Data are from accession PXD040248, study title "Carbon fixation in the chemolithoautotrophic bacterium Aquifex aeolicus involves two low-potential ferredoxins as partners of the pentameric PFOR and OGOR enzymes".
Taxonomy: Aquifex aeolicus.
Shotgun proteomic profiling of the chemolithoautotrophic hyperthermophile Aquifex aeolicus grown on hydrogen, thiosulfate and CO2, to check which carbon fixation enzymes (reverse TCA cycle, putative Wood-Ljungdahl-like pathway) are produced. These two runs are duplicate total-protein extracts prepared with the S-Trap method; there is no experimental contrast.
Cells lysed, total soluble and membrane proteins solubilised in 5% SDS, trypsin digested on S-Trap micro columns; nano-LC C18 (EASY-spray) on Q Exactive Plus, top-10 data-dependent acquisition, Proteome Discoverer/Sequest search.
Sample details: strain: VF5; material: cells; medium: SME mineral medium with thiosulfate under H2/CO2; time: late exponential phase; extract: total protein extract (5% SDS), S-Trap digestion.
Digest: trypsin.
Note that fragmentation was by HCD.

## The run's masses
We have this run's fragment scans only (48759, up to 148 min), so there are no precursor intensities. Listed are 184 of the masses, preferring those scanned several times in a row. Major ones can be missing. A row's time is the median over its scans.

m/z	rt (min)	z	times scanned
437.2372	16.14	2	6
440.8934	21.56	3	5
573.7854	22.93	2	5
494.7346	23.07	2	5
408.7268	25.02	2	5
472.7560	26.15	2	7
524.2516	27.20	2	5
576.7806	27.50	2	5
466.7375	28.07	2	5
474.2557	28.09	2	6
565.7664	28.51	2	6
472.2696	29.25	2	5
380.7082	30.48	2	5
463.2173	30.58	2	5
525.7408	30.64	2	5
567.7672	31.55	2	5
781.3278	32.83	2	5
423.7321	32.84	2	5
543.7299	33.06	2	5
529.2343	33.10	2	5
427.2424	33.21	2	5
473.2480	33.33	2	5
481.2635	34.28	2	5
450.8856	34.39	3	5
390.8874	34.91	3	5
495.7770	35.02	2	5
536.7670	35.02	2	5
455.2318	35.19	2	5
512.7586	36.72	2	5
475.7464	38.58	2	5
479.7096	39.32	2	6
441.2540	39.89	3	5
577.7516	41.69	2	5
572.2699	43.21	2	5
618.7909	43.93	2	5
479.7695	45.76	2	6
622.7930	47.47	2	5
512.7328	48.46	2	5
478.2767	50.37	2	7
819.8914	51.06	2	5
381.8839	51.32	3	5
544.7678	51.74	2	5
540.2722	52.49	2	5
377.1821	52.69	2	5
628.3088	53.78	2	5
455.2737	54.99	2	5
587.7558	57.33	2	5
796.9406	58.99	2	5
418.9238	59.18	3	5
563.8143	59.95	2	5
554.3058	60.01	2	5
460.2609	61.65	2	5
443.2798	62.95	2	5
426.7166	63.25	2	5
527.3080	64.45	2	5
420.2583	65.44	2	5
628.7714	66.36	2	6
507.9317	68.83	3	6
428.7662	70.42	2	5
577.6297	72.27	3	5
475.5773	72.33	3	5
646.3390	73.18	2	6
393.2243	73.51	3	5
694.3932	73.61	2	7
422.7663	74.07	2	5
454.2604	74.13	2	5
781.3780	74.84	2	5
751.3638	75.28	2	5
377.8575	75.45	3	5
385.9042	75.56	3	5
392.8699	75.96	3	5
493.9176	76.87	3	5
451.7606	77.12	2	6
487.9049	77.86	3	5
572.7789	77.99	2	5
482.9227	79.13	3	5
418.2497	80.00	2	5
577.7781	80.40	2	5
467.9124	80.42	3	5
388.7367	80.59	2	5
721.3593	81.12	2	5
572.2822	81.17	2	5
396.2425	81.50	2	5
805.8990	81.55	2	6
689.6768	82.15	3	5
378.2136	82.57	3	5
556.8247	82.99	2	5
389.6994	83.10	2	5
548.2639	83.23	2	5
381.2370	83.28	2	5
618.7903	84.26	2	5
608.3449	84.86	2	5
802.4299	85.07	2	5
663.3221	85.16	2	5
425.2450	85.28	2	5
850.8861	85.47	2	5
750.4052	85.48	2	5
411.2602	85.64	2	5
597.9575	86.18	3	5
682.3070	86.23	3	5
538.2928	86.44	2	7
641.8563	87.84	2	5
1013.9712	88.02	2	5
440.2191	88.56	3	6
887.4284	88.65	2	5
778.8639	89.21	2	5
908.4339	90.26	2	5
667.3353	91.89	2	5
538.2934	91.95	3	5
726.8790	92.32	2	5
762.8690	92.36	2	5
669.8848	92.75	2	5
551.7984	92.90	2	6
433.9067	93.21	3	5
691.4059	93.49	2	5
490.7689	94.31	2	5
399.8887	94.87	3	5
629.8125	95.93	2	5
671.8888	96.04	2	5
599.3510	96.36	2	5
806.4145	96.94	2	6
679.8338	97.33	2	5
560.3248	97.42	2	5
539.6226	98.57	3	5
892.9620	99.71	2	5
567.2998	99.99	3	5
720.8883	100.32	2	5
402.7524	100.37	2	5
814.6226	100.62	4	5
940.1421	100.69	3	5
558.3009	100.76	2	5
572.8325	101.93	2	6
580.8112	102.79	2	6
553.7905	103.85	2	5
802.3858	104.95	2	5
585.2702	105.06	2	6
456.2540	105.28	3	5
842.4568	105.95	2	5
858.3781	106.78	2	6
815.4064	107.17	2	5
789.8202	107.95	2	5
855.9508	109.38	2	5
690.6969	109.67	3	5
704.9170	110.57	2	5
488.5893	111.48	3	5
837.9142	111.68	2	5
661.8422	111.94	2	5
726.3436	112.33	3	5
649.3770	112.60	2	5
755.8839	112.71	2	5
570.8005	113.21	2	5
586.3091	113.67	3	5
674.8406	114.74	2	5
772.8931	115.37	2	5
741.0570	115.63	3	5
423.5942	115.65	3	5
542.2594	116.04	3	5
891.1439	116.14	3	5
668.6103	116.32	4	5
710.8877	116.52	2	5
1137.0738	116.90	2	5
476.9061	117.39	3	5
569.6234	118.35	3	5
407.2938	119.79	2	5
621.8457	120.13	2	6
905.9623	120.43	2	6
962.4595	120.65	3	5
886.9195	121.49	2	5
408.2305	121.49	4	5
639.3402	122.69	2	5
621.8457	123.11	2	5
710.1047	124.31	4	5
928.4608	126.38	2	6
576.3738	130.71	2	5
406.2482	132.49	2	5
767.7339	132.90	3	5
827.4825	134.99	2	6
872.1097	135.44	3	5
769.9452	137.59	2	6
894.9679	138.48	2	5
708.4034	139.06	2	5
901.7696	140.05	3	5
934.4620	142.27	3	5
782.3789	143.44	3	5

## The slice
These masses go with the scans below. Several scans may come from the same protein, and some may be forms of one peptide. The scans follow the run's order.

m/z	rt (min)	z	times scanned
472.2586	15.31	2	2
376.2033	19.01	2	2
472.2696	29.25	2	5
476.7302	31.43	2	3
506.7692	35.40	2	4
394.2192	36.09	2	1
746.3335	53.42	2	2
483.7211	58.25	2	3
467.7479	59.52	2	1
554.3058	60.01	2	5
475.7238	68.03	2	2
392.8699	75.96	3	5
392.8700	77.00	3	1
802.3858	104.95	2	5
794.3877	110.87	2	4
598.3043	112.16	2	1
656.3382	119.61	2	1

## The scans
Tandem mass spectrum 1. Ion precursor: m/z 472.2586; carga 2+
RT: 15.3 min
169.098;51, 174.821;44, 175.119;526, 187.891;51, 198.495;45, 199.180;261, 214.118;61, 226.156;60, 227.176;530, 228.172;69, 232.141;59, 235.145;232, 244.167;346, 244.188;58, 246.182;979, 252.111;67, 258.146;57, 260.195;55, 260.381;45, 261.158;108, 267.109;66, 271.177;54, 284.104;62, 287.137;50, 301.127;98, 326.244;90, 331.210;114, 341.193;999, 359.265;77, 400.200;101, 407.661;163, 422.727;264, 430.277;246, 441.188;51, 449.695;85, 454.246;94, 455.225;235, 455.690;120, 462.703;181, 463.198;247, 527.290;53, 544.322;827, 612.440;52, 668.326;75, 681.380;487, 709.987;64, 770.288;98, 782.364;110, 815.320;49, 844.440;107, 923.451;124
Candidates:
1. VYHNVVGR (prob. 0.99)
Fragment ions:
169.098;51 none, 174.821;44 none, 175.119;526 y1, 187.891;51 none, 198.495;45 none, 199.180;261 none, 214.118;61 int(NV), 226.156;60 none, 227.176;530 none, 228.172;69 none, 232.141;59 y2, 235.145;232 a2, 244.167;346 none, 244.188;58 none, 246.182;979 none, 252.111;67 int(HN), 258.146;57 none, 260.195;55 none, 260.381;45 none, 261.158;108 none, 267.109;66 none, 271.177;54 none, 284.104;62 none, 287.137;50 none, 301.127;98 none, 326.244;90 none, 331.210;114 y3, 341.193;999 y6++, 359.265;77 none, 400.200;101 b3, 407.661;163 none, 422.727;264 y7++, 430.277;246 y4, 441.188;51 none, 449.695;85 none, 454.246;94 none, 455.225;235 none, 455.690;120 none, 462.703;181 none, 463.198;247 none, 527.290;53 y5-NH3, 544.322;827 y5, 612.440;52 none, 668.326;75 none, 681.380;487 y6, 709.987;64 none, 770.288;98 none, 782.364;110 none, 815.320;49 none, 844.440;107 y7, 923.451;124 none

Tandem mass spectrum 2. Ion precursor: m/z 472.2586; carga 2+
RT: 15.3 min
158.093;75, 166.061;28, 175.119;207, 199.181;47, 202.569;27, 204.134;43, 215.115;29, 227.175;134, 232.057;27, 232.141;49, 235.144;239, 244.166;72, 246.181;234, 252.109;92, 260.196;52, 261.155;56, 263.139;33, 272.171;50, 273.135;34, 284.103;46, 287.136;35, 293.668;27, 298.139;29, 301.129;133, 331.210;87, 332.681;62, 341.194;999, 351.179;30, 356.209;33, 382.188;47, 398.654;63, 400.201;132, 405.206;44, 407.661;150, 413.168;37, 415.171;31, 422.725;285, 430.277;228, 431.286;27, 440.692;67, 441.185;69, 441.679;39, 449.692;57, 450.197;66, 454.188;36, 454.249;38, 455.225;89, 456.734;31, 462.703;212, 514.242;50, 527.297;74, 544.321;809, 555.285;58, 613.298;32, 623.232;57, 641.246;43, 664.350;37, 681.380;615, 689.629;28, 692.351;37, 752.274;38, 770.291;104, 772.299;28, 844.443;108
Same precursor as scan 1 and at about the same time. Recurring here: that scan's y2, y3, y4, y5, y6, y6++, y7 and y7++.
Candidates:
1. VYHNVVGR (prob. 0.99)
Fragment ions:
158.093;75 y1-NH3, 166.061;28 none, 175.119;207 y1, 199.181;47 none, 202.569;27 none, 204.134;43 none, 215.115;29 y2-NH3, 227.175;134 none, 232.057;27 none, 232.141;49 y2, 235.144;239 a2, 244.166;72 none, 246.181;234 none, 252.109;92 int(HN), 260.196;52 none, 261.155;56 none, 263.139;33 b2, 272.171;50 none, 273.135;34 int(YH-CO), 284.103;46 none, 287.136;35 none, 293.668;27 none, 298.139;29 none, 301.129;133 int(YH), 331.210;87 y3, 332.681;62 y6-NH3++, 341.194;999 y6++, 351.179;30 int(HNV), 356.209;33 none, 382.188;47 b3-H2O, 398.654;63 none, 400.201;132 b3, 405.206;44 none, 407.661;150 none, 413.168;37 none, 415.171;31 int(YHN), 422.725;285 y7++, 430.277;228 y4, 431.286;27 none, 440.692;67 none, 441.185;69 none, 441.679;39 none, 449.692;57 none, 450.197;66 none, 454.188;36 none, 454.249;38 none, 455.225;89 none, 456.734;31 none, 462.703;212 none, 514.242;50 b4, 527.297;74 y5-NH3, 544.321;809 y5, 555.285;58 none, 613.298;32 none, 623.232;57 none, 641.246;43 none, 664.350;37 y6-NH3, 681.380;615 y6, 689.629;28 none, 692.351;37 none, 752.274;38 none, 770.291;104 none, 772.299;28 none, 844.443;108 y7

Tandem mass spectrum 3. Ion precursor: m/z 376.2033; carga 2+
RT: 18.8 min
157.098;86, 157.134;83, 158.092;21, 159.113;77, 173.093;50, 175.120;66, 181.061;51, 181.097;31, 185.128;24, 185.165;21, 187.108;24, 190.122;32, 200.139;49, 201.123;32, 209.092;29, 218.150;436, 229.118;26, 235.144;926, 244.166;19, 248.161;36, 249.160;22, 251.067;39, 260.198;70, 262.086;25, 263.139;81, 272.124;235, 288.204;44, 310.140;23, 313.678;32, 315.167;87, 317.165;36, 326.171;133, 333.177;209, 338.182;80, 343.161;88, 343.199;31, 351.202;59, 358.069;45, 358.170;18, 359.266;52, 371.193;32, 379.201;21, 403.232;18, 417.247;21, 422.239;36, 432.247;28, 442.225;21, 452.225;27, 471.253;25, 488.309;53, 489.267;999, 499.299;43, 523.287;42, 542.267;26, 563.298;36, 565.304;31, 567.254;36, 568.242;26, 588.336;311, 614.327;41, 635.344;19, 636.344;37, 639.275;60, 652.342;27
Candidates:
1. YVGVDAK (prob. 0.99)
Fragment ions:
157.098;86 int(VG), 157.134;83 none, 158.092;21 none, 159.113;77 none, 173.093;50 none, 175.120;66 none, 181.061;51 none, 181.097;31 none, 185.128;24 none, 185.165;21 none, 187.108;24 none, 190.122;32 none, 200.139;49 y2-H2O, 201.123;32 y2-NH3, 209.092;29 none, 218.150;436 y2, 229.118;26 none, 235.144;926 a2, 244.166;19 none, 248.161;36 none, 249.160;22 none, 251.067;39 none, 260.198;70 none, 262.086;25 none, 263.139;81 b2, 272.124;235 int(GVD), 288.204;44 none, 310.140;23 none, 313.678;32 none, 315.167;87 y3-H2O, 317.165;36 none, 326.171;133 none, 333.177;209 y3, 338.182;80 none, 343.161;88 int(GVDA), 343.199;31 none, 351.202;59 none, 358.069;45 none, 358.170;18 none, 359.266;52 none, 371.193;32 int(VGVD), 379.201;21 none, 403.232;18 none, 417.247;21 none, 422.239;36 none, 432.247;28 y4, 442.225;21 none, 452.225;27 none, 471.253;25 y5-H2O, 488.309;53 none, 489.267;999 y5, 499.299;43 none, 523.287;42 none, 542.267;26 none, 563.298;36 none, 565.304;31 none, 567.254;36 none, 568.242;26 none, 588.336;311 y6, 614.327;41 none, 635.344;19 none, 636.344;37 none, 639.275;60 none, 652.342;27 none

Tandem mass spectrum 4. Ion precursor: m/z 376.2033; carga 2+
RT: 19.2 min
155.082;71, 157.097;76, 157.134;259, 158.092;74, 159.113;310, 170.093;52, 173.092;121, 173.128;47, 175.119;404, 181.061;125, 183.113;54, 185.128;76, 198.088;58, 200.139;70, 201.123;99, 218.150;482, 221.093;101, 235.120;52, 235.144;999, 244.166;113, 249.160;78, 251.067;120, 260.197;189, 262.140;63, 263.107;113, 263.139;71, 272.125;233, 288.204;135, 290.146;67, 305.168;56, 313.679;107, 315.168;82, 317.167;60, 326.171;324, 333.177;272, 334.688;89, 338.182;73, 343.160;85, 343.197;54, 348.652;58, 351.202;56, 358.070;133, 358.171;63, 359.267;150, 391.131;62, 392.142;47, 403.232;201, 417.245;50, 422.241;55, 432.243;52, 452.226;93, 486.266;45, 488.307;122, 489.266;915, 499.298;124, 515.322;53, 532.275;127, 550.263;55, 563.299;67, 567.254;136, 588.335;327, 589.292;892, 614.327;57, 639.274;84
The same precursor as scan 3 and at about the same time. The peaks in common include scan 3's b2, y2, y3, y4, y5 and y6.
Candidates:
1. YVGVDAK (prob. 0.99)
Fragment ions:
155.082;71 none, 157.097;76 none, 157.134;259 none, 158.092;74 none, 159.113;310 none, 170.093;52 none, 173.092;121 none, 173.128;47 none, 175.119;404 none, 181.061;125 none, 183.113;54 none, 185.128;76 none, 198.088;58 none, 200.139;70 y2-H2O, 201.123;99 y2-NH3, 218.150;482 y2, 221.093;101 none, 235.120;52 none, 235.144;999 a2, 244.166;113 none, 249.160;78 none, 251.067;120 none, 260.197;189 none, 262.140;63 none, 263.107;113 none, 263.139;71 b2, 272.125;233 int(GVD), 288.204;135 none, 290.146;67 none, 305.168;56 none, 313.679;107 none, 315.168;82 y3-H2O, 317.167;60 none, 326.171;324 none, 333.177;272 y3, 334.688;89 none, 338.182;73 none, 343.160;85 int(GVDA), 343.197;54 none, 348.652;58 none, 351.202;56 none, 358.070;133 none, 358.171;63 none, 359.267;150 none, 391.131;62 none, 392.142;47 none, 403.232;201 none, 417.245;50 none, 422.241;55 none, 432.243;52 y4, 452.226;93 none, 486.266;45 none, 488.307;122 none, 489.266;915 y5, 499.298;124 none, 515.322;53 none, 532.275;127 none, 550.263;55 none, 563.299;67 none, 567.254;136 none, 588.335;327 y6, 589.292;892 none, 614.327;57 none, 639.274;84 none

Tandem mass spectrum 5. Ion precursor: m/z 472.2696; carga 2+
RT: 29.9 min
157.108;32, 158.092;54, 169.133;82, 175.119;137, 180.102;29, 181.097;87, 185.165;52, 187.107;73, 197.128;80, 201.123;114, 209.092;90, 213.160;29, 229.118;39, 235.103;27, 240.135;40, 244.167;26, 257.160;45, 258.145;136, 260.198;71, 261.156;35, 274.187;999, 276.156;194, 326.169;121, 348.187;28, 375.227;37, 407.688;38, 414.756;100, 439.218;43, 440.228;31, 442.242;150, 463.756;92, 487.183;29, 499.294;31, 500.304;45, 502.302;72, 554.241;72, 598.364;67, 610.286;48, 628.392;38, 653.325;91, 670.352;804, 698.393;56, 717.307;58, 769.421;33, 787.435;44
Candidates:
1. RVADIDVR (prob. 0.99)
Fragment ions:
157.108;32 y1-H2O, 158.092;54 y1-NH3, 169.133;82 none, 175.119;137 y1, 180.102;29 none, 181.097;87 none, 185.165;52 none, 187.107;73 none, 197.128;80 none, 201.123;114 int(DI-CO), 209.092;90 none, 213.160;29 none, 229.118;39 int(DI), 235.103;27 none, 240.135;40 none, 244.167;26 none, 257.160;45 y2-NH3, 258.145;136 none, 260.198;71 none, 261.156;35 none, 274.187;999 y2, 276.156;194 none, 326.169;121 none, 348.187;28 none, 375.227;37 none, 407.688;38 none, 414.756;100 none, 439.218;43 none, 440.228;31 none, 442.242;150 b4, 463.756;92 prec-NH3++, 487.183;29 none, 499.294;31 none, 500.304;45 none, 502.302;72 y4, 554.241;72 none, 598.364;67 none, 610.286;48 none, 628.392;38 none, 653.325;91 b6-NH3, 670.352;804 b6, 698.393;56 none, 717.307;58 none, 769.421;33 b7, 787.435;44 y7

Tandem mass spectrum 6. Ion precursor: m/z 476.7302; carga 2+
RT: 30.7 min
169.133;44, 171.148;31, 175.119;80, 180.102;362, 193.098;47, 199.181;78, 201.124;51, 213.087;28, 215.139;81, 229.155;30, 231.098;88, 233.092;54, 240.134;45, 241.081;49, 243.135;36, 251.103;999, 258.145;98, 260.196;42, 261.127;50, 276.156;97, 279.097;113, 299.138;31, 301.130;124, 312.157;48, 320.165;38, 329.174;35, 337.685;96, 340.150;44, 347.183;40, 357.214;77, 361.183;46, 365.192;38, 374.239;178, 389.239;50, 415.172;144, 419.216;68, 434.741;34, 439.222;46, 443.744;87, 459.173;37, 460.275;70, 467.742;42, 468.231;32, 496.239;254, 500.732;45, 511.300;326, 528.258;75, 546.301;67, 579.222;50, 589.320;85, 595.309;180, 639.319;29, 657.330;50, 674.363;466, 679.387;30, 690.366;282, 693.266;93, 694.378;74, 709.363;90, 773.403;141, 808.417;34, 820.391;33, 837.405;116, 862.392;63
Candidates:
1. DYYHNLK (prob. 0.99)
Fragment ions:
169.133;44 none, 171.148;31 none, 175.119;80 none, 180.102;362 none, 193.098;47 none, 199.181;78 none, 201.124;51 none, 213.087;28 none, 215.139;81 none, 229.155;30 none, 231.098;88 none, 233.092;54 none, 240.134;45 none, 241.081;49 none, 243.135;36 none, 251.103;999 a2, 258.145;98 none, 260.196;42 y2, 261.127;50 none, 276.156;97 none, 279.097;113 b2, 299.138;31 none, 301.130;124 int(YH), 312.157;48 none, 320.165;38 none, 329.174;35 y5-NH3++, 337.685;96 y5++, 340.150;44 none, 347.183;40 none, 357.214;77 y3-NH3, 361.183;46 none, 365.192;38 int(HNL), 374.239;178 y3, 389.239;50 none, 415.172;144 int(YHN), 419.216;68 y6++, 434.741;34 none, 439.222;46 none, 443.744;87 none, 459.173;37 none, 460.275;70 none, 467.742;42 none, 468.231;32 none, 496.239;254 none, 500.732;45 none, 511.300;326 y4, 528.258;75 int(YHNL), 546.301;67 none, 579.222;50 b4, 589.320;85 none, 595.309;180 none, 639.319;29 none, 657.330;50 y5-NH3, 674.363;466 y5, 679.387;30 none, 690.366;282 none, 693.266;93 b5, 694.378;74 none, 709.363;90 none, 773.403;141 none, 808.417;34 none, 820.391;33 y6-NH3, 837.405;116 none, 862.392;63 none
Likely interfering peptide: EEVVGYEK [z=2] - 276.156 (y2), 439.222 (y3), 496.239 (y4), 595.309 (y5), 694.378 (y6)

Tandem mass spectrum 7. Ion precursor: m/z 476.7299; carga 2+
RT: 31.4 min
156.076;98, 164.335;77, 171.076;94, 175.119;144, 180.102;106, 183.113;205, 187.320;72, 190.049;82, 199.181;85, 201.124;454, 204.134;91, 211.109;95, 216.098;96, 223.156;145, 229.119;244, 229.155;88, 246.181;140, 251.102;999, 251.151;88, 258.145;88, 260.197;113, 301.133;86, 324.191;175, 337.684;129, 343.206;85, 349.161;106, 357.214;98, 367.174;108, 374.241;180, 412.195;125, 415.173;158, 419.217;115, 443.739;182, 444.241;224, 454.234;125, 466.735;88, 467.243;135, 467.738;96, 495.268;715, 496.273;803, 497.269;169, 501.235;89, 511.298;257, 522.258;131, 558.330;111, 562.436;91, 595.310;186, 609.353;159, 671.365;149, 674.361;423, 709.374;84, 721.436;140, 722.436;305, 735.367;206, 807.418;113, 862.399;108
The same precursor as scan 6. Recurring here: scan 6's y2, y3, y4, y5, y5++ and y6++.
Candidates:
1. DYYHNLK (prob. 0.98)
Fragment ions:
156.076;98 none, 164.335;77 none, 171.076;94 none, 175.119;144 none, 180.102;106 none, 183.113;205 none, 187.320;72 none, 190.049;82 none, 199.181;85 none, 201.124;454 none, 204.134;91 none, 211.109;95 none, 216.098;96 none, 223.156;145 none, 229.119;244 none, 229.155;88 none, 246.181;140 none, 251.102;999 a2, 251.151;88 none, 258.145;88 none, 260.197;113 y2, 301.133;86 none, 324.191;175 none, 337.684;129 y5++, 343.206;85 none, 349.161;106 none, 357.214;98 y3-NH3, 367.174;108 none, 374.241;180 y3, 412.195;125 none, 415.173;158 int(YHN), 419.217;115 y6++, 443.739;182 none, 444.241;224 none, 454.234;125 none, 466.735;88 none, 467.243;135 none, 467.738;96 none, 495.268;715 none, 496.273;803 none, 497.269;169 none, 501.235;89 none, 511.298;257 y4, 522.258;131 none, 558.330;111 none, 562.436;91 none, 595.310;186 none, 609.353;159 none, 671.365;149 none, 674.361;423 y5, 709.374;84 none, 721.436;140 none, 722.436;305 none, 735.367;206 none, 807.418;113 none, 862.399;108 none

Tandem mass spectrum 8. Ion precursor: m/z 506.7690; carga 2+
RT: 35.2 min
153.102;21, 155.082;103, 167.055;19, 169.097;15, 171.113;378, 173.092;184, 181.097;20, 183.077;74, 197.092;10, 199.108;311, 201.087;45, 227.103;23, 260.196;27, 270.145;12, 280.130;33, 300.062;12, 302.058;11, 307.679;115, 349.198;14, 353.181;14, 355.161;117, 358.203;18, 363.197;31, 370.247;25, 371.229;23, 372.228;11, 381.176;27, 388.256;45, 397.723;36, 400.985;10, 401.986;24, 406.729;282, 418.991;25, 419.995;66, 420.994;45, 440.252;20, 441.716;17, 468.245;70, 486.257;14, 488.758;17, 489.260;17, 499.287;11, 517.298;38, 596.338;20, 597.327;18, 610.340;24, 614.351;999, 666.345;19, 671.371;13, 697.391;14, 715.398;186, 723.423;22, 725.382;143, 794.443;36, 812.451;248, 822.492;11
Candidates:
1. EAPTPEQLK (prob. 0.99)
Fragment ions:
153.102;21 none, 155.082;103 none, 167.055;19 none, 169.097;15 int(AP), 171.113;378 int(PT-CO), 173.092;184 a2, 181.097;20 int(PT-H2O), 183.077;74 b2-H2O, 197.092;10 none, 199.108;311 int(PT), 201.087;45 b2, 227.103;23 int(PE), 260.196;27 y2, 270.145;12 a3, 280.130;33 b3-H2O, 300.062;12 none, 302.058;11 none, 307.679;115 y5++, 349.198;14 y6-H2O++, 353.181;14 none, 355.161;117 int(PEQ), 358.203;18 y6++, 363.197;31 none, 370.247;25 y3-H2O, 371.229;23 y3-NH3, 372.228;11 none, 381.176;27 b4-H2O, 388.256;45 y3, 397.723;36 y7-H2O++, 400.985;10 none, 401.986;24 none, 406.729;282 y7++, 418.991;25 none, 419.995;66 none, 420.994;45 none, 440.252;20 none, 441.716;17 none, 468.245;70 int(PEQL), 486.257;14 none, 488.758;17 none, 489.260;17 none, 499.287;11 y4-H2O, 517.298;38 y4, 596.338;20 y5-H2O, 597.327;18 y5-NH3, 610.340;24 none, 614.351;999 y5, 666.345;19 int(PTPEQL), 671.371;13 none, 697.391;14 y6-H2O, 715.398;186 y6, 723.423;22 none, 725.382;143 none, 794.443;36 y7-H2O, 812.451;248 y7, 822.492;11 none

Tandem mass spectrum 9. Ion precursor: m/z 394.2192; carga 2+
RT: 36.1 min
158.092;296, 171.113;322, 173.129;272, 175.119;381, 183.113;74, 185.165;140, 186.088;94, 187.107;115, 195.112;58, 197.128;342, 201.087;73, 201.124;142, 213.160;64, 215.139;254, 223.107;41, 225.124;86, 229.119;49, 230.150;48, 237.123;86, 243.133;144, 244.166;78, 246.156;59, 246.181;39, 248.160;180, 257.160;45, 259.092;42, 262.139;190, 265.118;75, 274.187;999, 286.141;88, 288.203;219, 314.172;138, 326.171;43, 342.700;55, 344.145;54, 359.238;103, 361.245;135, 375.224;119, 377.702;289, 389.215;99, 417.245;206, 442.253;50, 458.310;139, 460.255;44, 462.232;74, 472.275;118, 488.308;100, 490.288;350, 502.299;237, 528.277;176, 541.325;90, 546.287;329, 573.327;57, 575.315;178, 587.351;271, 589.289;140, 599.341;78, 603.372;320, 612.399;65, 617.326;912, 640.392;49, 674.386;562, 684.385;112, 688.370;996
Compared with scan 5, the neutral mass is about 156.10 Da lighter. The peaks in common include scan 5's y1, y2 and y4. Moved by the same mass: that scan's b4 to 286.141 (b3 here).
Candidates:
1. VADIDVR (prob. 0.99)
Fragment ions:
158.092;296 y1-NH3, 171.113;322 b2, 173.129;272 none, 175.119;381 y1, 183.113;74 none, 185.165;140 none, 186.088;94 none, 187.107;115 none, 195.112;58 none, 197.128;342 none, 201.087;73 none, 201.124;142 none, 213.160;64 none, 215.139;254 none, 223.107;41 none, 225.124;86 none, 229.119;49 none, 230.150;48 none, 237.123;86 none, 243.133;144 none, 244.166;78 none, 246.156;59 none, 246.181;39 none, 248.160;180 none, 257.160;45 y2-NH3, 259.092;42 none, 262.139;190 none, 265.118;75 none, 274.187;999 y2, 286.141;88 b3, 288.203;219 none, 314.172;138 none, 326.171;43 none, 342.700;55 none, 344.145;54 int(DID), 359.238;103 none, 361.245;135 none, 375.224;119 none, 377.702;289 none, 389.215;99 y3, 417.245;206 none, 442.253;50 none, 458.310;139 none, 460.255;44 none, 462.232;74 none, 472.275;118 none, 488.308;100 none, 490.288;350 none, 502.299;237 y4, 528.277;176 none, 541.325;90 none, 546.287;329 none, 573.327;57 none, 575.315;178 none, 587.351;271 none, 589.289;140 none, 599.341;78 none, 603.372;320 none, 612.399;65 none, 617.326;912 y5, 640.392;49 none, 674.386;562 none, 684.385;112 none, 688.370;996 none
Likely interfering peptide: LSEVIAR [z=2] - 201.124 (b2), 246.156 (y2), 359.238 (y3), 458.310 (y4), 587.351 (y5), 674.386 (y6)

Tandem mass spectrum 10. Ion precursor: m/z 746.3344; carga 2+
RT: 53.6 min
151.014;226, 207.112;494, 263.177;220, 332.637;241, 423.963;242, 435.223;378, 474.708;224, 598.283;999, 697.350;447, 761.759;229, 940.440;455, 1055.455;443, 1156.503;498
Candidates:
1. FSTTDNEVYGSGSK (prob. 0.90)
Fragment ions:
151.014;226 none, 207.112;494 a2, 263.177;220 none, 332.637;241 none, 423.963;242 none, 435.223;378 y5, 474.708;224 none, 598.283;999 y6, 697.350;447 y7, 761.759;229 none, 940.440;455 y9, 1055.455;443 y10, 1156.503;498 y11

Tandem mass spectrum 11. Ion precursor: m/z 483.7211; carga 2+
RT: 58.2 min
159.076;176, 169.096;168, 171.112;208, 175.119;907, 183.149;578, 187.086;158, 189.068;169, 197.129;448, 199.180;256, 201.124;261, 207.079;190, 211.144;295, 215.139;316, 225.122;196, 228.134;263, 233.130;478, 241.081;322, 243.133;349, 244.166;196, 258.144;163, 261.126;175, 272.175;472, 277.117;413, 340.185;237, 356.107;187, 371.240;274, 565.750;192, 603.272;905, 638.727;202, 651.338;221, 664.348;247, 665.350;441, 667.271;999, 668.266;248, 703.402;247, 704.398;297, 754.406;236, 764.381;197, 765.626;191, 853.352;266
Candidates:
1. LWTM[+15.9949]EDR (prob. 0.95)
Fragment ions:
159.076;176 none, 169.096;168 none, 171.112;208 none, 175.119;907 y1, 183.149;578 none, 187.086;158 none, 189.068;169 none, 197.129;448 none, 199.180;256 none, 201.124;261 none, 207.079;190 none, 211.144;295 none, 215.139;316 none, 225.122;196 none, 228.134;263 none, 233.130;478 none, 241.081;322 none, 243.133;349 none, 244.166;196 none, 258.144;163 none, 261.126;175 none, 272.175;472 a2, 277.117;413 none, 340.185;237 none, 356.107;187 none, 371.240;274 none, 565.750;192 none, 603.272;905 y5-CH4SO, 638.727;202 none, 651.338;221 none, 664.348;247 none, 665.350;441 none, 667.271;999 y5, 668.266;248 none, 703.402;247 none, 704.398;297 none, 754.406;236 none, 764.381;197 none, 765.626;191 none, 853.352;266 y6

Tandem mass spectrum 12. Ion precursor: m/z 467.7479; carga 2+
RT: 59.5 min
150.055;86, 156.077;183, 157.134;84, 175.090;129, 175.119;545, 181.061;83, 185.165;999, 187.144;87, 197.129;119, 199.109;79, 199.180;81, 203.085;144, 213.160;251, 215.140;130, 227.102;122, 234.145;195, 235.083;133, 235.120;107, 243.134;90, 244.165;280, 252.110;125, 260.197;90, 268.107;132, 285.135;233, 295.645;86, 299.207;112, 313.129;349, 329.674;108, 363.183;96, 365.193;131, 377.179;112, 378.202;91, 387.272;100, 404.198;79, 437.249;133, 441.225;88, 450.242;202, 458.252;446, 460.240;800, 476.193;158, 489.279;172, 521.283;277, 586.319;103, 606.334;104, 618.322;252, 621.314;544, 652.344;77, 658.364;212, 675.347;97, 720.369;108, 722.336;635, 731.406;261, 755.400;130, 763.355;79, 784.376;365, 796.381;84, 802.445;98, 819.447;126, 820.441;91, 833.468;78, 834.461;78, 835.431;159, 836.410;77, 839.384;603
Candidates:
1. VIFDPESK (prob. 0.98)
Fragment ions:
150.055;86 none, 156.077;183 none, 157.134;84 none, 175.090;129 none, 175.119;545 none, 181.061;83 none, 185.165;999 a2, 187.144;87 none, 197.129;119 none, 199.109;79 none, 199.180;81 none, 203.085;144 none, 213.160;251 b2, 215.140;130 none, 227.102;122 none, 234.145;195 y2, 235.083;133 none, 235.120;107 none, 243.134;90 none, 244.165;280 none, 252.110;125 none, 260.197;90 none, 268.107;132 none, 285.135;233 none, 295.645;86 none, 299.207;112 none, 313.129;349 none, 329.674;108 none, 363.183;96 y3, 365.193;131 none, 377.179;112 none, 378.202;91 none, 387.272;100 none, 404.198;79 none, 437.249;133 none, 441.225;88 none, 450.242;202 none, 458.252;446 none, 460.240;800 y4, 476.193;158 none, 489.279;172 none, 521.283;277 none, 586.319;103 none, 606.334;104 none, 618.322;252 none, 621.314;544 none, 652.344;77 none, 658.364;212 none, 675.347;97 none, 720.369;108 none, 722.336;635 y6, 731.406;261 none, 755.400;130 none, 763.355;79 none, 784.376;365 none, 796.381;84 none, 802.445;98 none, 819.447;126 none, 820.441;91 none, 833.468;78 none, 834.461;78 none, 835.431;159 none, 836.410;77 none, 839.384;603 none

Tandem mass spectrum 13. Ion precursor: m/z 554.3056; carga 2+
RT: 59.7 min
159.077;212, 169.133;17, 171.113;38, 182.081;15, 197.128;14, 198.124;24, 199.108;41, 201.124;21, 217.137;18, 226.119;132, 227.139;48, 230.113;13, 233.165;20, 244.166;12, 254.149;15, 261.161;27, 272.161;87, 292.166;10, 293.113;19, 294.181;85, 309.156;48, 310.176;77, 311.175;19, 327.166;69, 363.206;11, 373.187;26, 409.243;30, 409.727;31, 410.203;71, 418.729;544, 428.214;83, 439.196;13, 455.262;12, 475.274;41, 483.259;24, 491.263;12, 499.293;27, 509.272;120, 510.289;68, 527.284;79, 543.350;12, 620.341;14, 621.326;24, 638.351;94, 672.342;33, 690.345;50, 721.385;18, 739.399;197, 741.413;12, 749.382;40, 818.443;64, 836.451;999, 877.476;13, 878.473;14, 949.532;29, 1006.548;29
Candidates:
1. TGLPTQTVYK (prob. 0.99)
Fragment ions:
159.077;212 b2, 169.133;17 none, 171.113;38 int(GL), 182.081;15 none, 197.128;14 none, 198.124;24 none, 199.108;41 int(PT), 201.124;21 int(TV), 217.137;18 none, 226.119;132 none, 227.139;48 none, 230.113;13 int(TQ), 233.165;20 none, 244.166;12 a3, 254.149;15 b3-H2O, 261.161;27 none, 272.161;87 b3, 292.166;10 y2-H2O, 293.113;19 none, 294.181;85 none, 309.156;48 int(PTQ-H2O), 310.176;77 y2, 311.175;19 none, 327.166;69 int(PTQ), 363.206;11 none, 373.187;26 none, 409.243;30 y3, 409.727;31 y7-H2O++, 410.203;71 none, 418.729;544 y7++, 428.214;83 int(PTQT), 439.196;13 none, 455.262;12 none, 475.274;41 y8++, 483.259;24 none, 491.263;12 none, 499.293;27 none, 509.272;120 none, 510.289;68 y4, 527.284;79 int(PTQTV), 543.350;12 none, 620.341;14 y5-H2O, 621.326;24 y5-NH3, 638.351;94 y5, 672.342;33 none, 690.345;50 int(PTQTVY), 721.385;18 y6-H2O, 739.399;197 y6, 741.413;12 none, 749.382;40 none, 818.443;64 y7-H2O, 836.451;999 y7, 877.476;13 none, 878.473;14 none, 949.532;29 y8, 1006.548;29 y9

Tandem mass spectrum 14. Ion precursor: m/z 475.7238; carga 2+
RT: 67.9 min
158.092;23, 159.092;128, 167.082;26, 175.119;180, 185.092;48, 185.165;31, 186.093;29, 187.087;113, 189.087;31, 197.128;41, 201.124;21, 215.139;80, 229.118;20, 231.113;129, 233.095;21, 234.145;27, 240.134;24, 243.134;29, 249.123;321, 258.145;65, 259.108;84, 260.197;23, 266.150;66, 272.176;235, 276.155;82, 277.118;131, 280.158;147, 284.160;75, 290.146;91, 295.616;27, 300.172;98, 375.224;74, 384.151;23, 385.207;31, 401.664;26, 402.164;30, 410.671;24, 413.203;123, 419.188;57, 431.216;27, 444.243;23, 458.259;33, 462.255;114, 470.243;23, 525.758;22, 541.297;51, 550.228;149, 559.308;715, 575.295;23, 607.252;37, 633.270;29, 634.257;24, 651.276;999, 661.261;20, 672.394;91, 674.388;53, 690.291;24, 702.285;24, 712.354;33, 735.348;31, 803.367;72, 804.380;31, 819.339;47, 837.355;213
Compared with scan 11, this peptide measures about 15.99 Da lighter. Shared peaks include scan 11's y1. Moved by the same mass: scan 11's y5 to 651.276, y6 to 837.355.
Candidates:
1. LWTMEDR (prob. 0.99)
Fragment ions:
158.092;23 y1-NH3, 159.092;128 W immonium, 167.082;26 none, 175.119;180 y1, 185.092;48 none, 185.165;31 none, 186.093;29 none, 187.087;113 none, 189.087;31 none, 197.128;41 none, 201.124;21 none, 215.139;80 none, 229.118;20 none, 231.113;129 none, 233.095;21 int(TM), 234.145;27 none, 240.134;24 none, 243.134;29 none, 249.123;321 none, 258.145;65 none, 259.108;84 none, 260.197;23 none, 266.150;66 none, 272.176;235 a2, 276.155;82 none, 277.118;131 none, 280.158;147 none, 284.160;75 none, 290.146;91 y2, 295.616;27 none, 300.172;98 b2, 375.224;74 none, 384.151;23 none, 385.207;31 none, 401.664;26 none, 402.164;30 y3-NH3, 410.671;24 y6-NH3++, 413.203;123 none, 419.188;57 y3, 431.216;27 none, 444.243;23 none, 458.259;33 none, 462.255;114 none, 470.243;23 none, 525.758;22 none, 541.297;51 none, 550.228;149 y4, 559.308;715 none, 575.295;23 none, 607.252;37 none, 633.270;29 y5-H2O, 634.257;24 none, 651.276;999 y5, 661.261;20 none, 672.394;91 none, 674.388;53 none, 690.291;24 none, 702.285;24 none, 712.354;33 none, 735.348;31 none, 803.367;72 none, 804.380;31 none, 819.339;47 y6-H2O, 837.355;213 y6
Likely interfering peptide: EFIPSVEK [z=2] - 276.155 (y2), 277.118 (b2), 375.224 (y3), 462.255 (y4), 559.308 (y5), 672.394 (y6)

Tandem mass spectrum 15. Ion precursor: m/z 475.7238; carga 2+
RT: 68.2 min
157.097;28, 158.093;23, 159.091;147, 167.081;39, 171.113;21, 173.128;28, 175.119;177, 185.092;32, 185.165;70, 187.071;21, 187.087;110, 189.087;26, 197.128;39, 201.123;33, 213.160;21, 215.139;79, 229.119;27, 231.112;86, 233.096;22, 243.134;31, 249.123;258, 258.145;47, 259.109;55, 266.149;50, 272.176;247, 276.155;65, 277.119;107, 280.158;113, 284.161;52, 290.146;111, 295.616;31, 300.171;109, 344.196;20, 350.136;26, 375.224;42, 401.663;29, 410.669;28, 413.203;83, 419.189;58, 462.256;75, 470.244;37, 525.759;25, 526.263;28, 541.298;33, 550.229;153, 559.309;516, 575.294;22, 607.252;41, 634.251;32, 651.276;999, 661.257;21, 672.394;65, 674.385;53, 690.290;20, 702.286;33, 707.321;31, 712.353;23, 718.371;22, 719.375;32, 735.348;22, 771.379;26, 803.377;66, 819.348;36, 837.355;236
The same precursor as scan 14 and at about the same time. Recurring here: that scan's b2, y1, y2, y3, y4, y5 and y6.
Candidates:
1. LWTMEDR (prob. 0.99)
Fragment ions:
157.097;28 none, 158.093;23 y1-NH3, 159.091;147 W immonium, 167.081;39 none, 171.113;21 none, 173.128;28 none, 175.119;177 y1, 185.092;32 none, 185.165;70 none, 187.071;21 none, 187.087;110 none, 189.087;26 none, 197.128;39 none, 201.123;33 none, 213.160;21 none, 215.139;79 none, 229.119;27 none, 231.112;86 none, 233.096;22 int(TM), 243.134;31 none, 249.123;258 none, 258.145;47 none, 259.109;55 none, 266.149;50 none, 272.176;247 a2, 276.155;65 none, 277.119;107 none, 280.158;113 none, 284.161;52 none, 290.146;111 y2, 295.616;31 none, 300.171;109 b2, 344.196;20 none, 350.136;26 none, 375.224;42 none, 401.663;29 none, 410.669;28 y6-NH3++, 413.203;83 none, 419.189;58 y3, 462.256;75 none, 470.244;37 none, 525.759;25 none, 526.263;28 none, 541.298;33 none, 550.229;153 y4, 559.309;516 none, 575.294;22 none, 607.252;41 none, 634.251;32 y5-NH3, 651.276;999 y5, 661.257;21 none, 672.394;65 none, 674.385;53 none, 690.290;20 none, 702.286;33 none, 707.321;31 none, 712.353;23 none, 718.371;22 none, 719.375;32 none, 735.348;22 none, 771.379;26 none, 803.377;66 none, 819.348;36 y6-H2O, 837.355;236 y6
Likely interfering peptide: EFIPSVEK [z=2] - 276.155 (y2), 277.119 (b2), 375.224 (y3), 462.256 (y4), 559.309 (y5), 672.394 (y6)

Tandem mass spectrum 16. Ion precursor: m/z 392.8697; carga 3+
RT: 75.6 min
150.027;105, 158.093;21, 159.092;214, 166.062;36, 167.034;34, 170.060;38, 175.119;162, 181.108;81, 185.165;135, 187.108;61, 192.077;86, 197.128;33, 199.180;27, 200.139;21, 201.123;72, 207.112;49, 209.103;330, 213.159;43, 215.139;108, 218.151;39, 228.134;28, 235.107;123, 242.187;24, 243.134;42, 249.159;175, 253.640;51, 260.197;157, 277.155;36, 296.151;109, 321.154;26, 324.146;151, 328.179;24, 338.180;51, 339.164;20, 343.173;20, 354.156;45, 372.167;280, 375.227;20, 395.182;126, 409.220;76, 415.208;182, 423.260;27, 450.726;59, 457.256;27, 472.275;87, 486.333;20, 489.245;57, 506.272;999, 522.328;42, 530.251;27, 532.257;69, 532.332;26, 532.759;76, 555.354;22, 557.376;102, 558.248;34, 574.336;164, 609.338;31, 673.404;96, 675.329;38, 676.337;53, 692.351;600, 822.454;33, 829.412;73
Candidates:
1. LYAHWPAYR (prob. 0.99)
Fragment ions:
150.027;105 none, 158.093;21 y1-NH3, 159.092;214 W immonium, 166.062;36 none, 167.034;34 none, 170.060;38 none, 175.119;162 y1, 181.108;81 int(AH-CO), 185.165;135 none, 187.108;61 none, 192.077;86 none, 197.128;33 none, 199.180;27 none, 200.139;21 none, 201.123;72 none, 207.112;49 int(YA-CO), 209.103;330 int(AH), 213.159;43 none, 215.139;108 none, 218.151;39 none, 228.134;28 none, 235.107;123 int(YA), 242.187;24 none, 243.134;42 none, 249.159;175 a2, 253.640;51 y4++, 260.197;157 none, 277.155;36 b2, 296.151;109 int(HW-CO), 321.154;26 y2-NH3, 324.146;151 int(HW), 328.179;24 none, 338.180;51 y2, 339.164;20 none, 343.173;20 none, 354.156;45 none, 372.167;280 int(YAH), 375.227;20 none, 395.182;126 int(AHW), 409.220;76 y3, 415.208;182 y6++, 423.260;27 none, 450.726;59 y7++, 457.256;27 none, 472.275;87 none, 486.333;20 none, 489.245;57 y4-NH3, 506.272;999 y4, 522.328;42 none, 530.251;27 none, 532.257;69 y8++, 532.332;26 none, 532.759;76 y8++ isotope, 555.354;22 none, 557.376;102 none, 558.248;34 int(YAHW), 574.336;164 none, 609.338;31 none, 673.404;96 none, 675.329;38 y5-NH3, 676.337;53 none, 692.351;600 y5, 822.454;33 none, 829.412;73 y6

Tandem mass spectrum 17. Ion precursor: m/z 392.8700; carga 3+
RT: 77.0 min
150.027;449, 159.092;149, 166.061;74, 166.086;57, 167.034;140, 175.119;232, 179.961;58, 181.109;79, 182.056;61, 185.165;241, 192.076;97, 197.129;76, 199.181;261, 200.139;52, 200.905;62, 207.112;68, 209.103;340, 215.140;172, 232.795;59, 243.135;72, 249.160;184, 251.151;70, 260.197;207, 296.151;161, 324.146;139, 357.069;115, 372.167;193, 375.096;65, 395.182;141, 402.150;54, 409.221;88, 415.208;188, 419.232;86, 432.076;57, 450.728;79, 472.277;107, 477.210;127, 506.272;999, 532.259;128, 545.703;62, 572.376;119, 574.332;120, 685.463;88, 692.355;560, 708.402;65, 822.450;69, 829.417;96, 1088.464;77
Same precursor as scan 16. Recurring here: that scan's y1, y3, y4, y5, y6, y6++, y7++ and y8++.
Candidates:
1. LYAHWPAYR (prob. 0.99)
Fragment ions:
150.027;449 none, 159.092;149 W immonium, 166.061;74 none, 166.086;57 none, 167.034;140 none, 175.119;232 y1, 179.961;58 none, 181.109;79 none, 182.056;61 none, 185.165;241 none, 192.076;97 none, 197.129;76 none, 199.181;261 none, 200.139;52 none, 200.905;62 none, 207.112;68 none, 209.103;340 none, 215.140;172 none, 232.795;59 none, 243.135;72 none, 249.160;184 a2, 251.151;70 none, 260.197;207 none, 296.151;161 none, 324.146;139 none, 357.069;115 none, 372.167;193 int(YAH), 375.096;65 none, 395.182;141 int(AHW), 402.150;54 none, 409.221;88 y3, 415.208;188 y6++, 419.232;86 none, 432.076;57 none, 450.728;79 y7++, 472.277;107 none, 477.210;127 none, 506.272;999 y4, 532.259;128 y8++, 545.703;62 none, 572.376;119 none, 574.332;120 none, 685.463;88 none, 692.355;560 y5, 708.402;65 none, 822.450;69 none, 829.417;96 y6, 1088.464;77 none

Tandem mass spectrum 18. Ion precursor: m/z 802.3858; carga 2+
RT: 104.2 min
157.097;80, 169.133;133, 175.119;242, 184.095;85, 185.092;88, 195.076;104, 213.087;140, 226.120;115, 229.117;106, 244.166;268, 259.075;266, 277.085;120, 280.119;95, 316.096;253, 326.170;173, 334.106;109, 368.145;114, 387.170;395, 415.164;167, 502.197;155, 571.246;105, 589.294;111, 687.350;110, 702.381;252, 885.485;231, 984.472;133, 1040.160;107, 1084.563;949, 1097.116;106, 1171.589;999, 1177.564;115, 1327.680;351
Candidates:
1. EM[+15.9949]GVSPADVIVEEGR (prob. 0.99)
Fragment ions:
157.097;80 int(GV), 169.133;133 none, 175.119;242 y1, 184.095;85 none, 185.092;88 int(SP), 195.076;104 none, 213.087;140 b2-CH4SO, 226.120;115 none, 229.117;106 int(VE), 244.166;268 none, 259.075;266 b2-H2O, 277.085;120 b2, 280.119;95 none, 316.096;253 b3-H2O, 326.170;173 none, 334.106;109 b3, 368.145;114 none, 387.170;395 none, 415.164;167 b4-H2O, 502.197;155 b5-H2O, 571.246;105 none, 589.294;111 y5, 687.350;110 none, 702.381;252 y6, 885.485;231 none, 984.472;133 none, 1040.160;107 none, 1084.563;949 y10, 1097.116;106 none, 1171.589;999 y11, 1177.564;115 none, 1327.680;351 y13

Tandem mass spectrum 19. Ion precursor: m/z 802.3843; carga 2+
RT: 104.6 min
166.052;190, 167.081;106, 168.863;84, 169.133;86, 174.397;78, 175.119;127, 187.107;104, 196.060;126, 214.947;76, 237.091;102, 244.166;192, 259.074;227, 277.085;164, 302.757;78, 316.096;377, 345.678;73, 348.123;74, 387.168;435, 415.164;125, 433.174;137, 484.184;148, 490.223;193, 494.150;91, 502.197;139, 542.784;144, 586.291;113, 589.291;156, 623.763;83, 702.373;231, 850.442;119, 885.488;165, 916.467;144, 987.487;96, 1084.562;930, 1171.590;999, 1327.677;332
Same precursor as scan 18 and at about the same time. Shared peaks include that scan's b2, y1, y5, y6, y10, y11 and y13.
Candidates:
1. EM[+15.9949]GVSPADVIVEEGR (prob. 0.99)
Fragment ions:
166.052;190 none, 167.081;106 none, 168.863;84 none, 169.133;86 none, 174.397;78 none, 175.119;127 y1, 187.107;104 int(VS), 196.060;126 none, 214.947;76 none, 237.091;102 none, 244.166;192 none, 259.074;227 b2-H2O, 277.085;164 b2, 302.757;78 none, 316.096;377 b3-H2O, 345.678;73 none, 348.123;74 none, 387.168;435 none, 415.164;125 b4-H2O, 433.174;137 b4, 484.184;148 none, 490.223;193 y4, 494.150;91 none, 502.197;139 b5-H2O, 542.784;144 y10++, 586.291;113 y11++, 589.291;156 y5, 623.763;83 none, 702.373;231 y6, 850.442;119 none, 885.488;165 none, 916.467;144 y8, 987.487;96 none, 1084.562;930 y10, 1171.590;999 y11, 1327.677;332 y13

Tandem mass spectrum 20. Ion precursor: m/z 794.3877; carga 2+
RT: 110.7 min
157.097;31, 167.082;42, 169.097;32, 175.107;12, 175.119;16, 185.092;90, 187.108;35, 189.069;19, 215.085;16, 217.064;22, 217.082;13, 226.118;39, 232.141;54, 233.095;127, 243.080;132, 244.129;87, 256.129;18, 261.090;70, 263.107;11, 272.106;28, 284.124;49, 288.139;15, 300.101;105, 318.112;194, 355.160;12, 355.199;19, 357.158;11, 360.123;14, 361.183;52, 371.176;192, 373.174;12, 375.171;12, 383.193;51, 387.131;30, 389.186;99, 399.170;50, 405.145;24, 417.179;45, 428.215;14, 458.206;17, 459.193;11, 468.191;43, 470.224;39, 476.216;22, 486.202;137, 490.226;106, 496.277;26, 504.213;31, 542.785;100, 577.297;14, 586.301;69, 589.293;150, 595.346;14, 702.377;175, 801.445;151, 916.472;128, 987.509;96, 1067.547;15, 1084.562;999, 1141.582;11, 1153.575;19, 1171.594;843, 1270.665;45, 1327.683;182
Relative to scan 19, the neutral mass is about 15.99 Da lighter. Recurring here: scan 19's y5, y6, y8, y10, y10++, y11, y11++ and y13. Shifted by that mass: scan 19's b2 to 261.090, b4 to 417.179.
Candidates:
1. EMGVSPADVIVEEGR (prob. 0.99)
Fragment ions:
157.097;31 int(GV), 167.082;42 int(SP-H2O), 169.097;32 int(PA), 175.107;12 none, 175.119;16 y1, 185.092;90 int(SP), 187.108;35 int(VS), 189.069;19 int(MG), 215.085;16 none, 217.064;22 none, 217.082;13 none, 226.118;39 int(GVS-H2O), 232.141;54 y2, 233.095;127 a2, 243.080;132 b2-H2O, 244.129;87 int(GVS), 256.129;18 int(SPA), 261.090;70 b2, 263.107;11 none, 272.106;28 none, 284.124;49 int(PAD), 288.139;15 int(MGV), 300.101;105 b3-H2O, 318.112;194 b3, 355.160;12 none, 355.199;19 int(VSPA), 357.158;11 none, 360.123;14 none, 361.183;52 y3, 371.176;192 none, 373.174;12 none, 375.171;12 int(MGVS), 383.193;51 int(PADV), 387.131;30 none, 389.186;99 a4, 399.170;50 b4-H2O, 405.145;24 none, 417.179;45 b4, 428.215;14 none, 458.206;17 none, 459.193;11 none, 468.191;43 none, 470.224;39 none, 476.216;22 a5, 486.202;137 b5-H2O, 490.226;106 y4, 496.277;26 int(PADVI), 504.213;31 b5, 542.785;100 y10++, 577.297;14 y11-H2O++, 586.301;69 y11++, 589.293;150 y5, 595.346;14 int(PADVIV), 702.377;175 y6, 801.445;151 y7, 916.472;128 y8, 987.509;96 y9, 1067.547;15 none, 1084.562;999 y10, 1141.582;11 none, 1153.575;19 y11-H2O, 1171.594;843 y11, 1270.665;45 y12, 1327.683;182 y13

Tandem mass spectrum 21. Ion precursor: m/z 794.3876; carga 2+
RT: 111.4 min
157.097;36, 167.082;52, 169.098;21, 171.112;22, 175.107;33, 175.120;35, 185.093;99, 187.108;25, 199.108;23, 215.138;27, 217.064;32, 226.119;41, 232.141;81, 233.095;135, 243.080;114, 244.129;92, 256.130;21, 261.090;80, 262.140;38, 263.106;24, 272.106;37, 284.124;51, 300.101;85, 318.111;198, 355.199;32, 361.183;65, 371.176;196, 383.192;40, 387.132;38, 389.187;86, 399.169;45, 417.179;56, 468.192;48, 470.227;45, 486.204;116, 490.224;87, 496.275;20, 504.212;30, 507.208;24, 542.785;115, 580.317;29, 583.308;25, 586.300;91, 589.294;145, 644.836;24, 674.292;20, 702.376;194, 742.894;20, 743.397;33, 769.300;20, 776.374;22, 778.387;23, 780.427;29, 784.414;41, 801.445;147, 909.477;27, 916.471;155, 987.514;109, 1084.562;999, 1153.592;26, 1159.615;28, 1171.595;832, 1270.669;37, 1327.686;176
The same precursor as scan 20. Shared peaks include scan 20's y8, y9, y10, y10++, y11, y11++, y12 and y13.
Candidates:
1. EMGVSPADVIVEEGR (prob. 0.99)
Fragment ions:
157.097;36 int(GV), 167.082;52 int(SP-H2O), 169.098;21 int(PA), 171.112;22 none, 175.107;33 none, 175.120;35 y1, 185.093;99 int(SP), 187.108;25 int(VS), 199.108;23 none, 215.138;27 none, 217.064;32 none, 226.119;41 int(GVS-H2O), 232.141;81 y2, 233.095;135 a2, 243.080;114 b2-H2O, 244.129;92 int(GVS), 256.130;21 int(SPA), 261.090;80 b2, 262.140;38 none, 263.106;24 none, 272.106;37 none, 284.124;51 int(PAD), 300.101;85 b3-H2O, 318.111;198 b3, 355.199;32 int(VSPA), 361.183;65 y3, 371.176;196 none, 383.192;40 int(PADV), 387.132;38 none, 389.187;86 a4, 399.169;45 b4-H2O, 417.179;56 b4, 468.192;48 none, 470.227;45 none, 486.204;116 b5-H2O, 490.224;87 y4, 496.275;20 int(PADVI), 504.212;30 b5, 507.208;24 none, 542.785;115 y10++, 580.317;29 none, 583.308;25 none, 586.300;91 y11++, 589.294;145 y5, 644.836;24 none, 674.292;20 none, 702.376;194 y6, 742.894;20 none, 743.397;33 none, 769.300;20 none, 776.374;22 none, 778.387;23 none, 780.427;29 none, 784.414;41 y7-NH3, 801.445;147 y7, 909.477;27 none, 916.471;155 y8, 987.514;109 y9, 1084.562;999 y10, 1153.592;26 y11-H2O, 1159.615;28 none, 1171.595;832 y11, 1270.669;37 y12, 1327.686;176 y13

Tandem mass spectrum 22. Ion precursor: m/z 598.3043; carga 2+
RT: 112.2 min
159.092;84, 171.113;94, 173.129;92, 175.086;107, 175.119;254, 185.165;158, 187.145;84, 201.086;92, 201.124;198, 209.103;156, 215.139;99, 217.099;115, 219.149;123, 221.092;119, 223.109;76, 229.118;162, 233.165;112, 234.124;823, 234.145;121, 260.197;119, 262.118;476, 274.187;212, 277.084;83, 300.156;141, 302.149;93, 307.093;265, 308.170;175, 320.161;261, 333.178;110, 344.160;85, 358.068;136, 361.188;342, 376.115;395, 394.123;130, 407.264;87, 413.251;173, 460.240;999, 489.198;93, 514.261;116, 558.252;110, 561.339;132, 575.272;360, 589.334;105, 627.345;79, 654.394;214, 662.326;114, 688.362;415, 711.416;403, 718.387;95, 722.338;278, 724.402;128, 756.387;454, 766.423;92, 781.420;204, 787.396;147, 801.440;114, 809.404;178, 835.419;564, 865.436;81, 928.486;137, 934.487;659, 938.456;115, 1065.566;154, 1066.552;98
Compared with scan 12, this peptide measures about 261.11 Da heavier. Shared peaks include that scan's y2, y4 and y6.
Candidates:
1. NFVIFDPESK (prob. 0.99)
Fragment ions:
159.092;84 none, 171.113;94 none, 173.129;92 none, 175.086;107 none, 175.119;254 none, 185.165;158 none, 187.145;84 none, 201.086;92 none, 201.124;198 none, 209.103;156 none, 215.139;99 none, 217.099;115 none, 219.149;123 none, 221.092;119 none, 223.109;76 none, 229.118;162 none, 233.165;112 none, 234.124;823 a2, 234.145;121 y2, 260.197;119 none, 262.118;476 b2, 274.187;212 none, 277.084;83 none, 300.156;141 none, 302.149;93 none, 307.093;265 none, 308.170;175 none, 320.161;261 none, 333.178;110 none, 344.160;85 b3-NH3, 358.068;136 none, 361.188;342 b3, 376.115;395 none, 394.123;130 none, 407.264;87 none, 413.251;173 none, 460.240;999 y4, 489.198;93 int(FDPE), 514.261;116 none, 558.252;110 none, 561.339;132 none, 575.272;360 y5, 589.334;105 none, 627.345;79 none, 654.394;214 none, 662.326;114 none, 688.362;415 none, 711.416;403 none, 718.387;95 none, 722.338;278 y6, 724.402;128 none, 756.387;454 none, 766.423;92 none, 781.420;204 none, 787.396;147 none, 801.440;114 none, 809.404;178 none, 835.419;564 y7, 865.436;81 none, 928.486;137 none, 934.487;659 y8, 938.456;115 none, 1065.566;154 none, 1066.552;98 none

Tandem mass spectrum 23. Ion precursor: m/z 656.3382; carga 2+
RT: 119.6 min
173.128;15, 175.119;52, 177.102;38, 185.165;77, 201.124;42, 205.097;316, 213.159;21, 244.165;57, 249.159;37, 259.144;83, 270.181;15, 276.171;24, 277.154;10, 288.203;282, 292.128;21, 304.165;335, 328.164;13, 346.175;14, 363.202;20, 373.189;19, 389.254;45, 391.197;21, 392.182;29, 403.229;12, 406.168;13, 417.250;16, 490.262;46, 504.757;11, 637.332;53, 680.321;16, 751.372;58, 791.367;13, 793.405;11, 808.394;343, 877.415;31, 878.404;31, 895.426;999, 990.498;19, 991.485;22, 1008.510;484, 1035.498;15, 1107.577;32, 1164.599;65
Candidates:
1. FGVISGNFSDLR (prob. 0.99)
Fragment ions:
173.128;15 int(IS-CO), 175.119;52 y1, 177.102;38 a2, 185.165;77 int(VI-CO), 201.124;42 int(IS), 205.097;316 b2, 213.159;21 int(VI), 244.165;57 none, 249.159;37 none, 259.144;83 none, 270.181;15 int(GVI), 276.171;24 a3, 277.154;10 none, 288.203;282 y2, 292.128;21 none, 304.165;335 b3, 328.164;13 none, 346.175;14 none, 363.202;20 none, 373.189;19 none, 389.254;45 a4, 391.197;21 none, 392.182;29 none, 403.229;12 y3, 406.168;13 none, 417.250;16 b4, 490.262;46 y4, 504.757;11 y9++, 637.332;53 y5, 680.321;16 none, 751.372;58 y6, 791.367;13 y7-NH3, 793.405;11 none, 808.394;343 y7, 877.415;31 y8-H2O, 878.404;31 y8-NH3, 895.426;999 y8, 990.498;19 y9-H2O, 991.485;22 y9-NH3, 1008.510;484 y9, 1035.498;15 none, 1107.577;32 y10, 1164.599;65 y11

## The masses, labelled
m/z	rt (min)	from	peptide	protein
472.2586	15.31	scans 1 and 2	VYHNVVGR	dabA
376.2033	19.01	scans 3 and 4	YVGVDAK	SoxAX cytochrome complex subunit A (O67673)
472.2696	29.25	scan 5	RVADIDVR	SoxAX cytochrome complex subunit A (O67673)
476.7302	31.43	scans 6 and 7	DYYHNLK	SoxAX cytochrome complex subunit A (O67673)
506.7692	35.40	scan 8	EAPTPEQLK	SoxAX cytochrome complex subunit A (O67673)
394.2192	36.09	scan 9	VADIDVR	SoxAX cytochrome complex subunit A (O67673)
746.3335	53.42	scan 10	FSTTDNEVYGSGSK	dabA
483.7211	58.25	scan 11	LWTM[+15.9949]EDR	SoxAX cytochrome complex subunit A (O67673)
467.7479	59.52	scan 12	VIFDPESK	dabA
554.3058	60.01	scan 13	TGLPTQTVYK	dabA
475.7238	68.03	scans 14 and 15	LWTMEDR	SoxAX cytochrome complex subunit A (O67673)
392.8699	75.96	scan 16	LYAHWPAYR	SoxAX cytochrome complex subunit A (O67673)
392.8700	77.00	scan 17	LYAHWPAYR	SoxAX cytochrome complex subunit A (O67673)
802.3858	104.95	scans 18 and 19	EM[+15.9949]GVSPADVIVEEGR	SoxAX cytochrome complex subunit A (O67673)
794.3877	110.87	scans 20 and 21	EMGVSPADVIVEEGR	SoxAX cytochrome complex subunit A (O67673)
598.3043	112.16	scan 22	NFVIFDPESK	dabA
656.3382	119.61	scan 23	FGVISGNFSDLR	dabA

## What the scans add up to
- Scans 1, 2, 10, 12, 13, 22 and 23: 6 peptides of Probable inorganic carbon transporter subunit DabA (dabA, O67026). These scans cover residues 893-936 and 978-987 of its 1007 residues.
- Scans 3, 4, 5, 6, 7, 8, 9, 11, 14, 15, 16, 17, 18, 19, 20 and 21: 8 peptides of SoxAX cytochrome complex subunit A (aq_1807, O67673). These scans cover residues 21-29, 33-54, 88-95, 103-109, 189-197 and 203-209 of its 267 residues.